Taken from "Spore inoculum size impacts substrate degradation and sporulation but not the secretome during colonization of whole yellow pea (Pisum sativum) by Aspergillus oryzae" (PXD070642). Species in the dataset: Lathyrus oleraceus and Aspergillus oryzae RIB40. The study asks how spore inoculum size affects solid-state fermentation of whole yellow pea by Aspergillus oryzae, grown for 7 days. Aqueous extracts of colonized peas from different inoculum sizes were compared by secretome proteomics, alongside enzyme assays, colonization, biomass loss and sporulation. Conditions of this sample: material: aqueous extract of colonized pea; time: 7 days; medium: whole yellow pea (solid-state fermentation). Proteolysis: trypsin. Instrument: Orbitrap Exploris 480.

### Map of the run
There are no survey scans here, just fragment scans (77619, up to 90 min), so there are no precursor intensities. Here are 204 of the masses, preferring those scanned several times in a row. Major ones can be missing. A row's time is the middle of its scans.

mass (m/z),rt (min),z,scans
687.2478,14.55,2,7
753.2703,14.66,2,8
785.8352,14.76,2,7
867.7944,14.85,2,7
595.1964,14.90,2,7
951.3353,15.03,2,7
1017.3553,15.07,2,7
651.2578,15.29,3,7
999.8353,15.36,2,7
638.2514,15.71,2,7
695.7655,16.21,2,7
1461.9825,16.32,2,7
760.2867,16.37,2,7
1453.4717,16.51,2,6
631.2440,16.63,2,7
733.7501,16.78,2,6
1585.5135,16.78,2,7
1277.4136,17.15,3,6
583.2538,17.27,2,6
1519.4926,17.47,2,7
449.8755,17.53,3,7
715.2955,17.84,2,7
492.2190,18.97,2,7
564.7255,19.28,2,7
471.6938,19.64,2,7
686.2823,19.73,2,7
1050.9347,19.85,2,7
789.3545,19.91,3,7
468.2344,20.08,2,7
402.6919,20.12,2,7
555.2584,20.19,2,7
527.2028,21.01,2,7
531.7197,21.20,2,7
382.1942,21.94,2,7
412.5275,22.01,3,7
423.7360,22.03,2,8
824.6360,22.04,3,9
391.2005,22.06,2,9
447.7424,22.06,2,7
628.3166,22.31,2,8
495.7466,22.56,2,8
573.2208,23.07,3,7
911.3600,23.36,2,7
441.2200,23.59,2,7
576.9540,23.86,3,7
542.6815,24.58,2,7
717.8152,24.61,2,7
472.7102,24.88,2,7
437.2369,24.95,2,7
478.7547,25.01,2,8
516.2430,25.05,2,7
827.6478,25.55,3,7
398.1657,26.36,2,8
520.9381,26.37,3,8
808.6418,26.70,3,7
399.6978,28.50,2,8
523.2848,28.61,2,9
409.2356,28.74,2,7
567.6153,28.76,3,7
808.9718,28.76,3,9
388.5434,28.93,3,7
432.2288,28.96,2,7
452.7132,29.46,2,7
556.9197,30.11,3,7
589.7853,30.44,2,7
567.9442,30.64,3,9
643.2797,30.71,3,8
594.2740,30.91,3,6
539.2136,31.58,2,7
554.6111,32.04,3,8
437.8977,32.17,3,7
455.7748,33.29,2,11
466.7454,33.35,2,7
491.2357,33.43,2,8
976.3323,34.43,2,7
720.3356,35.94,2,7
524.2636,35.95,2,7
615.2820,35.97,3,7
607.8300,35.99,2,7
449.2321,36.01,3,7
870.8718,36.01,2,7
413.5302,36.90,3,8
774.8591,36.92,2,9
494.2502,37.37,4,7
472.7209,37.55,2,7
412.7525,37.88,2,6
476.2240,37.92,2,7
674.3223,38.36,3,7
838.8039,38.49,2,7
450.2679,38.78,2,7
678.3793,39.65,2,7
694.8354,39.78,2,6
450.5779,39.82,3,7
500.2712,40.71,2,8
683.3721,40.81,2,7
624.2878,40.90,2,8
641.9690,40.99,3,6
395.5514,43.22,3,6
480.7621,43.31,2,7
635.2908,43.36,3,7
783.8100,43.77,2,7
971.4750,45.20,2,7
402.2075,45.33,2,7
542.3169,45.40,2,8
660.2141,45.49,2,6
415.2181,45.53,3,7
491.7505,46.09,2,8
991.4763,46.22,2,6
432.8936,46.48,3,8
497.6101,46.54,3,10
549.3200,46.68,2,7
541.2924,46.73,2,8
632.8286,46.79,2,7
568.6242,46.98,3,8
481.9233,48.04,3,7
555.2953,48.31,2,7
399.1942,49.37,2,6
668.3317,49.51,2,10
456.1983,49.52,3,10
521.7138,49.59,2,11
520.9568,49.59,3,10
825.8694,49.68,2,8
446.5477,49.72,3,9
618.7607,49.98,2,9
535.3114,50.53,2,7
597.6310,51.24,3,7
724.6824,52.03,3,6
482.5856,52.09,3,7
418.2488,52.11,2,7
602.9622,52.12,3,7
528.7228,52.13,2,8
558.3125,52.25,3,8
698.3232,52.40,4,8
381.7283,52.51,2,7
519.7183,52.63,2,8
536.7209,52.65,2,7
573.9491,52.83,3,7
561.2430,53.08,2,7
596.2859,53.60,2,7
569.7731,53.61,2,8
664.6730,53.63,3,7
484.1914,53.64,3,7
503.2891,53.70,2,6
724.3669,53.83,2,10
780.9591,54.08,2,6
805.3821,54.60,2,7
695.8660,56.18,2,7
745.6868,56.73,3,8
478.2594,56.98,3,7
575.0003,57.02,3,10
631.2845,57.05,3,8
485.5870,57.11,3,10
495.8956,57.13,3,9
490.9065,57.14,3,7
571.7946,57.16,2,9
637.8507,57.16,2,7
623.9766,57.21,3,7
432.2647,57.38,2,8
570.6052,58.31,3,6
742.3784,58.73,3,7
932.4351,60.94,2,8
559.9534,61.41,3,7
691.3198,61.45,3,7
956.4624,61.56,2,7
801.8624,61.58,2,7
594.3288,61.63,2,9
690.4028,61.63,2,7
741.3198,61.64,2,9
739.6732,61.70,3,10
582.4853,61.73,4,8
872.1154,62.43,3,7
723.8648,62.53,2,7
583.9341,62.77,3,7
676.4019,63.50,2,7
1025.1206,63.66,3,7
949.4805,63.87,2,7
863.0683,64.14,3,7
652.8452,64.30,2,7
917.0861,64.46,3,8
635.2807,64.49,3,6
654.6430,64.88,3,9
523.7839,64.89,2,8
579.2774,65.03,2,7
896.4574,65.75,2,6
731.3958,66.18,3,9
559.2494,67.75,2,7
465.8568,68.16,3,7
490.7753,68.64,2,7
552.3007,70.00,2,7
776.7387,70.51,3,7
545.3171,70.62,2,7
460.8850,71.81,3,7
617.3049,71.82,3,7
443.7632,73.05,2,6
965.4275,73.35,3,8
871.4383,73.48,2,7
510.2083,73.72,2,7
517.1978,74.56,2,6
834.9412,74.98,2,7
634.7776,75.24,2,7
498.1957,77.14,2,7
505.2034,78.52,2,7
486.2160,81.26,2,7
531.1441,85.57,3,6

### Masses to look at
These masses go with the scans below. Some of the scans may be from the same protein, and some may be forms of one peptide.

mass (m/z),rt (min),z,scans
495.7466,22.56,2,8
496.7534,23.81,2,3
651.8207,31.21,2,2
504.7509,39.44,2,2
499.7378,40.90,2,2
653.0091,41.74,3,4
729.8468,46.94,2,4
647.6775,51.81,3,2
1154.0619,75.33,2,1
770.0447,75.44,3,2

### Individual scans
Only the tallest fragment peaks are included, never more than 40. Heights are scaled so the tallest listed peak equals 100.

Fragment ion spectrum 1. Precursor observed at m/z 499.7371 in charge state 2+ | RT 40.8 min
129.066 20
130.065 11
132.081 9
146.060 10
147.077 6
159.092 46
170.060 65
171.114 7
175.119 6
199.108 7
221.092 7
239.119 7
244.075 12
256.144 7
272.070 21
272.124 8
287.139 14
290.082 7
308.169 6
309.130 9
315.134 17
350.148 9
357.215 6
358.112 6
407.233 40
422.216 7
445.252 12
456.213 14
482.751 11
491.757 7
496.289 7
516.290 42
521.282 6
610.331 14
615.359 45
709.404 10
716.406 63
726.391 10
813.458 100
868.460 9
Best hit: EC[+57.0215]VNGHLGL
Estimated probability: 0.70
Not ruled out: nothing close
Protein: DNA, SC111 (AO090701000579, Q2U842), if the peptide is right
Labelled peaks: y2-H2O (171.11), b2-H2O (272.07), b2 (290.08), y5 (496.29), y6 (610.33), y7 (709.40)

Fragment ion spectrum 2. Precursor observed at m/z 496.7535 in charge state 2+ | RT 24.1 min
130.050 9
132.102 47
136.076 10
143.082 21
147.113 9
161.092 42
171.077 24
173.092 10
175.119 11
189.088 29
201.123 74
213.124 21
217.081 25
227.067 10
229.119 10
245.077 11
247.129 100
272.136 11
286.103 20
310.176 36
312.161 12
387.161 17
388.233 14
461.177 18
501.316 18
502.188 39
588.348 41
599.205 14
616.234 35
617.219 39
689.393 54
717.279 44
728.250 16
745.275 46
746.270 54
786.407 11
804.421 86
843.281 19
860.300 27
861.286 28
Best hit: STDTSINVR
Estimated probability: 0.99
Not ruled out: nothing close
Protein: DNA, SC111 (AO090701000579, Q2U842)
Labelled peaks: a2 (161.09), b2-H2O (171.08), y1 (175.12), b2 (189.09), b3-H2O (286.10), y3 (388.23), y4 (501.32), y5 (588.35), y6 (689.39), y7-H2O (786.41), y7 (804.42)

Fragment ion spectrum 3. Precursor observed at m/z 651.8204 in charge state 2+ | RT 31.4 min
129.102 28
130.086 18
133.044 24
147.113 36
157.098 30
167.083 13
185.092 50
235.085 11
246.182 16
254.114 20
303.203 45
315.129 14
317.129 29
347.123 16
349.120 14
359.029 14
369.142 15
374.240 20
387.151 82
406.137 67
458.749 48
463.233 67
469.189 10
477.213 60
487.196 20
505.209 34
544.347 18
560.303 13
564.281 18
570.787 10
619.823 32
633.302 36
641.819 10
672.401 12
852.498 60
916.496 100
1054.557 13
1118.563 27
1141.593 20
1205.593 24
Best hit: PSSDPM[+15.9949]QGIGGIK
Estimated probability: 0.98
Not ruled out: nothing close
Protein: DNA, SC111 (AO090701000579, Q2U842)
Labelled peaks: y1-H2O (129.10), y1-NH3 (130.09), y1 (147.11), a2 (157.10), b2-H2O (167.08), b2 (185.09), b3-H2O (254.11), b4-H2O (369.14), y4 (374.24), b4 (387.15), y9^2 (458.75), y6 (544.35), precursor-CH4SO^2 (619.82), y7 (672.40), y9-CH4SO (852.50), y9 (916.50), y11-CH4SO (1054.56), y11 (1118.56), y12-CH4SO (1141.59), y12 (1205.59)

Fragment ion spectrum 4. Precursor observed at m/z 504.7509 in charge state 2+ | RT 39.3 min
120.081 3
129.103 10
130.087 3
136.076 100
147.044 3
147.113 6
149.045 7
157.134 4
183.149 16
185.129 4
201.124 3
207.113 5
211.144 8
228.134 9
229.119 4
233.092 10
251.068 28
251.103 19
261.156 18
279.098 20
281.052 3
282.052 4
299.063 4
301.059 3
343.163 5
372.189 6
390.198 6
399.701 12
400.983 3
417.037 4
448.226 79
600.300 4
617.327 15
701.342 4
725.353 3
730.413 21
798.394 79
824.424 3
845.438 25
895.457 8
Best hit: YDLNLENK
Estimated probability: 0.99
Not ruled out: nothing close
Protein: DNA, SC111 (AO090701000579, Q2U842)
Labelled peaks: y1-H2O (129.10), y1-NH3 (130.09), immonium Y (136.08), y1 (147.11), DL-CO internal (201.12), LN internal (228.13), DL internal (229.12), a2 (251.10), y2 (261.16), b2 (279.10), DLN internal (343.16), y3-H2O (372.19), y3 (390.20), y5-NH3 (600.30), y5 (617.33), y6 (730.41), y7 (845.44)

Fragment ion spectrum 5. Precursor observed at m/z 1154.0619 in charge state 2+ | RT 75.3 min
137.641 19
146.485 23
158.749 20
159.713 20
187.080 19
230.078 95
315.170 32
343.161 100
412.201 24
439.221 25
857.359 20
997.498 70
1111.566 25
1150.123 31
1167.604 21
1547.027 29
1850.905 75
Best hit: DNILPENLDDGLPSQFVYEK as its M+1 isotope
Estimated probability: 0.90
Not ruled out: nothing close
Protein: DNA, SC111 (AO090701000579, Q2U842)
Labelled peaks: b2 (230.08), a3 (315.17), b3 (343.16), y3 (439.22), y8 (997.50), y10 (1167.60)

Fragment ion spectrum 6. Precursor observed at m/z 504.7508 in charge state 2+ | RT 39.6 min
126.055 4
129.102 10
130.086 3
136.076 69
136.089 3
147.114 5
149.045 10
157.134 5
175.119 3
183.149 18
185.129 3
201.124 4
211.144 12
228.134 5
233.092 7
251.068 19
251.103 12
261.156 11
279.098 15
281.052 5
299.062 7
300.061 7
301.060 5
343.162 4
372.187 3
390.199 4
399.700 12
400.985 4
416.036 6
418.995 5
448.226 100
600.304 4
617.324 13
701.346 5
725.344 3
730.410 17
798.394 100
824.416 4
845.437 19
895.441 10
Same precursor as scan 4 and at about the same time. Shared peaks include scan 4's b2, y1, y2, y3, y5, y6 and y7.
Best hit: YDLNLENK
Estimated probability: 0.99
Not ruled out: nothing close
Protein: DNA, SC111 (AO090701000579, Q2U842)
Labelled peaks: y1-H2O (129.10), y1-NH3 (130.09), immonium Y (136.08), y1 (147.11), a2 (251.10), y2 (261.16), b2 (279.10), DLN internal (343.16), y3-H2O (372.19), y3 (390.20), y5-NH3 (600.30), y5 (617.32), y6 (730.41), y7 (845.44)

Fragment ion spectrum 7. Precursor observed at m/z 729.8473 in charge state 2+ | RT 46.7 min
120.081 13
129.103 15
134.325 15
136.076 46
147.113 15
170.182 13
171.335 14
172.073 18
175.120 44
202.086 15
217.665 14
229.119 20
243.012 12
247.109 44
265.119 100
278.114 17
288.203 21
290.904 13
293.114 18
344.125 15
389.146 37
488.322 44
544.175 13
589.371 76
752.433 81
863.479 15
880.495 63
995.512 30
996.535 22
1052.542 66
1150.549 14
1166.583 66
Best hit: EYNGDQYTSIIR
Estimated probability: 0.99
Not ruled out: nothing close
Protein: DNA, SC111 (AO090701000579, Q2U842)
Labelled peaks: immonium Y (136.08), NG internal (172.07), y1 (175.12), a2 (265.12), YN internal (278.11), y2 (288.20), b2 (293.11), b3-H2O (389.15), y4 (488.32), y5 (589.37), y6 (752.43), y7 (880.50), y8 (995.51), y9 (1052.54), y10 (1166.58)

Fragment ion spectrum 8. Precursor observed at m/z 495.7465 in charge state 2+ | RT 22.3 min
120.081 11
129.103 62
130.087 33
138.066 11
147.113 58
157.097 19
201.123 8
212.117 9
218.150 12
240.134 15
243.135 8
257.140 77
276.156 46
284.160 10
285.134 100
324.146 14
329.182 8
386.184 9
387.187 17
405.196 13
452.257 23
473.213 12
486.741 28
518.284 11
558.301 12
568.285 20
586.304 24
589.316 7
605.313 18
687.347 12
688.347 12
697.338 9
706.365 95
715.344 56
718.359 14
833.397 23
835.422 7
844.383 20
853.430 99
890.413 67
Best hit: HFTSLEEK
Estimated probability: 0.99
Not ruled out: nothing close
Protein: DNA, SC111 (AO090701000579, Q2U842)
Labelled peaks: immonium F (120.08), y1-H2O (129.10), y1-NH3 (130.09), y1 (147.11), SL internal (201.12), LE internal (243.14), a2 (257.14), y2 (276.16), b2 (285.13), b3 (386.18), y3-H2O (387.19), y3 (405.20), b4 (473.21), precursor-H2O^2 (486.74), y4 (518.28), a5 (558.30), b5-H2O (568.29), b5 (586.30), y5 (605.31), a6 (687.35), y6-H2O (688.35), b6-H2O (697.34), y6 (706.37), b6 (715.34), y7-H2O (835.42), b7 (844.38), y7 (853.43)

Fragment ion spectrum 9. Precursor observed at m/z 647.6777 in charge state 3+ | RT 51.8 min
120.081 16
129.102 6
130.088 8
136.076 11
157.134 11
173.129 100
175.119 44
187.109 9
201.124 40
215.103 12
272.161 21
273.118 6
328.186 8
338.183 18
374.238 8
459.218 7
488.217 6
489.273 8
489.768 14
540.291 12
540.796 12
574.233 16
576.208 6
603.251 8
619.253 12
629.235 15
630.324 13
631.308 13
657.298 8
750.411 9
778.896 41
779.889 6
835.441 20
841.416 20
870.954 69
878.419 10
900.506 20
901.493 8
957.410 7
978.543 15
Best hit: SIAIGGRPSSDPMQGIGGIK
Estimated probability: 0.90
Not ruled out: nothing close
Protein: DNA, SC111 (AO090701000579, Q2U842)
Labelled peaks: y1-H2O (129.10), y1-NH3 (130.09), a2 (173.13), b2 (201.12), b3 (272.16), y7-NH3^2 (328.19), y4 (374.24), y16^2 (778.90), y17^2 (835.44), b18^2 (841.42), y18^2 (870.95), y9 (900.51)

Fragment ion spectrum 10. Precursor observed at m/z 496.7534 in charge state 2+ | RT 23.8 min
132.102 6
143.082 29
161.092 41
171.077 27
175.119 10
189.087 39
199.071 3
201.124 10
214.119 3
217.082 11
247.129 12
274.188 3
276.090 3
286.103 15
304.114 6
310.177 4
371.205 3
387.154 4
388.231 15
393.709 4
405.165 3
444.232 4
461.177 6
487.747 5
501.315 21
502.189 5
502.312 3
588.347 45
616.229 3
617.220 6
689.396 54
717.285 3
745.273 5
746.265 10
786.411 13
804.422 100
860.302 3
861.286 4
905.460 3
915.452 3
The same precursor as scan 2 and at about the same time. The peaks in common include that scan's b2, y1, y3, y4, y5, y6 and y7.
Best hit: STDTSINVR
Estimated probability: 0.99
Not ruled out: nothing close
Protein: DNA, SC111 (AO090701000579, Q2U842)
Labelled peaks: a2 (161.09), b2-H2O (171.08), y1 (175.12), b2 (189.09), TD-H2O internal (199.07), SI internal (201.12), NV internal (214.12), TD internal (217.08), y2 (274.19), b3-H2O (286.10), b3 (304.11), y3-NH3 (371.21), b4-H2O (387.15), y3 (388.23), y7-H2O^2 (393.71), b4 (405.17), y8-H2O^2 (444.23), precursor-H2O^2 (487.75), y4 (501.32), y5 (588.35), y6 (689.40), y7-H2O (786.41), y7 (804.42)

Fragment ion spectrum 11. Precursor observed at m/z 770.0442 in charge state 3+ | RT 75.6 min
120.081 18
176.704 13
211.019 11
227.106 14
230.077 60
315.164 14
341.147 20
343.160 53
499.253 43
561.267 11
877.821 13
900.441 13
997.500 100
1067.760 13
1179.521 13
Best hit: DNILPENLDDGLPSQFVYEK as its M+2 isotope
Estimated probability: 0.55
Not ruled out: nothing close
Protein: DNA, SC111 (AO090701000579, Q2U842), if the peptide is right
Labelled peaks: immonium F (120.08), b2 (230.08), a3 (315.16), PEN internal (341.15), b3 (343.16), y8^2 (499.25), y7 (900.44), y8 (997.50), b11-NH3 (1179.52)

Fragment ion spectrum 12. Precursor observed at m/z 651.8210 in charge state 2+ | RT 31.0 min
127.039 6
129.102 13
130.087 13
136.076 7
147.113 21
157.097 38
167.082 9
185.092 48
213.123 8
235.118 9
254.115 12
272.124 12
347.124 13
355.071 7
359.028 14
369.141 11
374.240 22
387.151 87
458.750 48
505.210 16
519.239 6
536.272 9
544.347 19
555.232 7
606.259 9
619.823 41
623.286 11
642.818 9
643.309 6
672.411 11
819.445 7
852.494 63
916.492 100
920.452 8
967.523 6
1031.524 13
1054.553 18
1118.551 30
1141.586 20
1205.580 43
Same precursor as scan 3 and at about the same time. Shared peaks include scan 3's y1, y4, y6, y7, y9, y9^2, y11 and y12.
Best hit: PSSDPM[+15.9949]QGIGGIK
Estimated probability: 0.99
Not ruled out: nothing close
Protein: DNA, SC111 (AO090701000579, Q2U842)
Labelled peaks: y1-H2O (129.10), y1-NH3 (130.09), y1 (147.11), a2 (157.10), b2-H2O (167.08), b2 (185.09), b3-H2O (254.12), b3 (272.12), b4-H2O (369.14), y4 (374.24), b4 (387.15), y9^2 (458.75), y6 (544.35), precursor-CH4SO^2 (619.82), precursor-H2O^2 (642.82), precursor-NH3^2 (643.31), y7 (672.41), y8 (819.45), y9-CH4SO (852.49), y9 (916.49), y10-CH4SO (967.52), y10 (1031.52), y11-CH4SO (1054.55), y11 (1118.55), y12-CH4SO (1141.59), y12 (1205.58)

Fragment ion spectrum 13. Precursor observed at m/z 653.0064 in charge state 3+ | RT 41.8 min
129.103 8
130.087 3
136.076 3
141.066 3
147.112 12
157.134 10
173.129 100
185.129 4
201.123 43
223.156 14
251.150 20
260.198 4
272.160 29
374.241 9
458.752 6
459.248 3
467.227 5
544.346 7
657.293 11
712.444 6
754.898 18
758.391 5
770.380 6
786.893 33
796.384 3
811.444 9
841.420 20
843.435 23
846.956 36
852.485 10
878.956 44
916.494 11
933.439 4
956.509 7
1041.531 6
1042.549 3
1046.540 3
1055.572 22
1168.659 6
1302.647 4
Compared with scan 9, the neutral mass is about 15.99 Da heavier. The peaks in common include that scan's b2, b3 and y4. Moved by the same mass, divided by the ion's charge: scan 9's y9 to 916.49, y16^2 to 786.89, y17^2 to 843.44, y18^2 to 878.96.
Best hit: SIAIGGRPSSDPM[+15.9949]QGIGGIK
Estimated probability: 0.99
Not ruled out: nothing close
Protein: DNA, SC111 (AO090701000579, Q2U842)
Labelled peaks: y1-H2O (129.10), y1-NH3 (130.09), y1 (147.11), IA-CO internal (157.13), a2 (173.13), IA internal (185.13), b2 (201.12), y2 (260.20), b3 (272.16), y4 (374.24), y9^2 (458.75), y6 (544.35), y16-CH4SO^2 (754.90), y15^2 (758.39), y16^2 (786.89), y17^2 (843.44), y18-CH4SO^2 (846.96), y18^2 (878.96), y9 (916.49), b11 (1041.53), y13 (1302.65)
Probably co-isolated: HLVDEPQNLIK [z=2] - b2 (251.15), b8 (933.44), y8 (956.51), y9 (1055.57), y10 (1168.66)

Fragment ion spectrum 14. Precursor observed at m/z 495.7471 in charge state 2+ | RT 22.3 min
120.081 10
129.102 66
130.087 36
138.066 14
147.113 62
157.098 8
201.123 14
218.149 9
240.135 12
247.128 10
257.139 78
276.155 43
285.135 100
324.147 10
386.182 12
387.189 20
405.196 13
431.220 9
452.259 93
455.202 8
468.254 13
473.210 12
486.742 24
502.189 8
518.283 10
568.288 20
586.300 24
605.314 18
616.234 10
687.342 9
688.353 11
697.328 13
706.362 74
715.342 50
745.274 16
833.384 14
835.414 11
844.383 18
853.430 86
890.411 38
The same precursor as scan 8 and at about the same time. The peaks in common include that scan's b7, y1, y2, y3, y4, y5, y6 and y7.
Best hit: HFTSLEEK
Estimated probability: 0.99
Not ruled out: nothing close
Protein: DNA, SC111 (AO090701000579, Q2U842)
Labelled peaks: immonium F (120.08), y1-H2O (129.10), y1-NH3 (130.09), y1 (147.11), SL internal (201.12), a2 (257.14), y2 (276.16), b2 (285.14), b3 (386.18), y3-H2O (387.19), y3 (405.20), b4-H2O (455.20), b4 (473.21), precursor-H2O^2 (486.74), y4 (518.28), b5-H2O (568.29), b5 (586.30), y5 (605.31), a6 (687.34), y6-H2O (688.35), b6-H2O (697.33), y6 (706.36), b6 (715.34), y7-H2O (835.41), b7 (844.38), y7 (853.43)

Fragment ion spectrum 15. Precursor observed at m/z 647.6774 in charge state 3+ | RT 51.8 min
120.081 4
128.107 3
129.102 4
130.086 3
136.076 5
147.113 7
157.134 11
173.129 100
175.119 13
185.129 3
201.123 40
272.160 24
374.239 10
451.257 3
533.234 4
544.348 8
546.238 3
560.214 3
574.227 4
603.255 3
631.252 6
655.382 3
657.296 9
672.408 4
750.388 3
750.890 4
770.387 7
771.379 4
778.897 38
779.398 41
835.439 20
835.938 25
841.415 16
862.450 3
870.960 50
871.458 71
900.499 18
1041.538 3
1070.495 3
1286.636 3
The same precursor as scan 9 and at about the same time. The peaks in common include scan 9's b2, b3, b18^2, y4, y9, y16^2, y17^2 and y18^2.
Best hit: SIAIGGRPSSDPMQGIGGIK
Estimated probability: 0.99
Not ruled out: nothing close
Protein: DNA, SC111 (AO090701000579, Q2U842)
Labelled peaks: y1-H2O (129.10), y1-NH3 (130.09), y1 (147.11), IA-CO internal (157.13), a2 (173.13), IA internal (185.13), b2 (201.12), b3 (272.16), y4 (374.24), y6 (544.35), b7 (655.38), y7 (672.41), y15^2 (750.39), y15^2+i (750.89), y16-NH3^2 (770.39), y16^2 (778.90), y16^2+i (779.40), y17^2 (835.44), y17^2+i (835.94), b18^2 (841.42), y18-NH3^2 (862.45), y18^2 (870.96), y18^2+i (871.46), y9 (900.50), b11 (1041.54), y13 (1286.64)

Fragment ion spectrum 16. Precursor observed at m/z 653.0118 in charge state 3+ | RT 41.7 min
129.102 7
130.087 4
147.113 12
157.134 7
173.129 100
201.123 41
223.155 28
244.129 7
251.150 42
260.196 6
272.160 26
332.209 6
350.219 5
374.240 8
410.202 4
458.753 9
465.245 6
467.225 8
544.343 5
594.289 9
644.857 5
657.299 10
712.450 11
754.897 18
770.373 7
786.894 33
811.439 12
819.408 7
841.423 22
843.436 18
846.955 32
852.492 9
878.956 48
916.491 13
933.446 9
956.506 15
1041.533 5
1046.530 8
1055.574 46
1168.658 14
The same precursor as scan 13 and at about the same time. Shared peaks include that scan's y2, y4, y6, y9, y9^2, y16^2, y17^2 and y18^2.
Best hit: SIAIGGRPSSDPM[+15.9949]QGIGGIK
Estimated probability: 0.90
Not ruled out: nothing close
Protein: DNA, SC111 (AO090701000579, Q2U842)
Labelled peaks: y1-H2O (129.10), y1-NH3 (130.09), y1 (147.11), a2 (173.13), b2 (201.12), y2 (260.20), b3 (272.16), y4 (374.24), y9^2 (458.75), y6 (544.34), y12-H2O^2 (594.29), y16-CH4SO^2 (754.90), y16^2 (786.89), y17-CH4SO^2 (811.44), y17^2 (843.44), y18-CH4SO^2 (846.96), y9-CH4SO (852.49), y18^2 (878.96), y9 (916.49), b11 (1041.53)
Probably co-isolated: HLVDEPQNLIK [z=2] - b2 (251.15), b3 (350.22), b4 (465.25), b8 (933.45), y8 (956.51), b9 (1046.53), y9 (1055.57), y10 (1168.66)

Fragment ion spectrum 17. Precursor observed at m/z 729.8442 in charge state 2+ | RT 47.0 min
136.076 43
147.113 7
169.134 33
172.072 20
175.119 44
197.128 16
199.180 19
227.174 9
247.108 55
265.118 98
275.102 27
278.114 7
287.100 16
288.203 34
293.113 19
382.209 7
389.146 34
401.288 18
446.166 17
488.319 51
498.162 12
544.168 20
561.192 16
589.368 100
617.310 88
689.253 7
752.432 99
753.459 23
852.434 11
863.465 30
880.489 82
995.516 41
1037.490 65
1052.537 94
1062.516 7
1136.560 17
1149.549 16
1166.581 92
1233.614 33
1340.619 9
Same precursor as scan 7 and at about the same time. Shared peaks include that scan's y2, y4, y5, y6, y7, y8, y9 and y10.
Best hit: EYNGDQYTSIIR
Estimated probability: 0.99
Not ruled out: nothing close
Protein: DNA, SC111 (AO090701000579, Q2U842)
Labelled peaks: immonium Y (136.08), NG internal (172.07), y1 (175.12), II-CO internal (199.18), II internal (227.17), a2 (265.12), b2-H2O (275.10), YN internal (278.11), NGD internal (287.10), y2 (288.20), b2 (293.11), b3-H2O (389.15), y3 (401.29), b4-H2O (446.17), y4 (488.32), b5-H2O (561.19), y5 (589.37), b6-H2O (689.25), y6 (752.43), y7-NH3 (863.47), y7 (880.49), y8 (995.52), y9 (1052.54), y10-NH3 (1149.55), y10 (1166.58)

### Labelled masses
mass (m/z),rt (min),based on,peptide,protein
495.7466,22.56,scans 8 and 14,HFTSLEEK,"DNA, SC111 (Q2U842)"
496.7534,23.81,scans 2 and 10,STDTSINVR,"DNA, SC111 (Q2U842)"
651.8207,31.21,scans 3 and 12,PSSDPM[+15.9949]QGIGGIK,"DNA, SC111 (Q2U842)"
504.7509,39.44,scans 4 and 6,YDLNLENK,"DNA, SC111 (Q2U842)"
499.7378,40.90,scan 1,EC[+57.0215]VNGHLGL (uncertain),"DNA, SC111 (Q2U842), if the peptide is right"
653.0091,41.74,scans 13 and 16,SIAIGGRPSSDPM[+15.9949]QGIGGIK,"DNA, SC111 (Q2U842)"
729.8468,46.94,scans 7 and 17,EYNGDQYTSIIR,"DNA, SC111 (Q2U842)"
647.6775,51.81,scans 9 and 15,SIAIGGRPSSDPMQGIGGIK,"DNA, SC111 (Q2U842)"
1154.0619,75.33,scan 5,DNILPENLDDGLPSQFVYEK as its M+1 isotope,"DNA, SC111 (Q2U842)"
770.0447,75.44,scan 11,DNILPENLDDGLPSQFVYEK as its M+2 isotope (uncertain),"DNA, SC111 (Q2U842), if the peptide is right"

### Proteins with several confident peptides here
- Scans 2, 3, 4, 5, 6, 7, 8, 9, 10, 12, 13, 14, 15, 16 and 17: 7 peptides of DNA, SC111 (AO090701000579, Q2U842). These scans cover residues 480-495, 500-511, 576-595 and 640-668 of its 752 residues. Scans 1 and 11 may belong here too.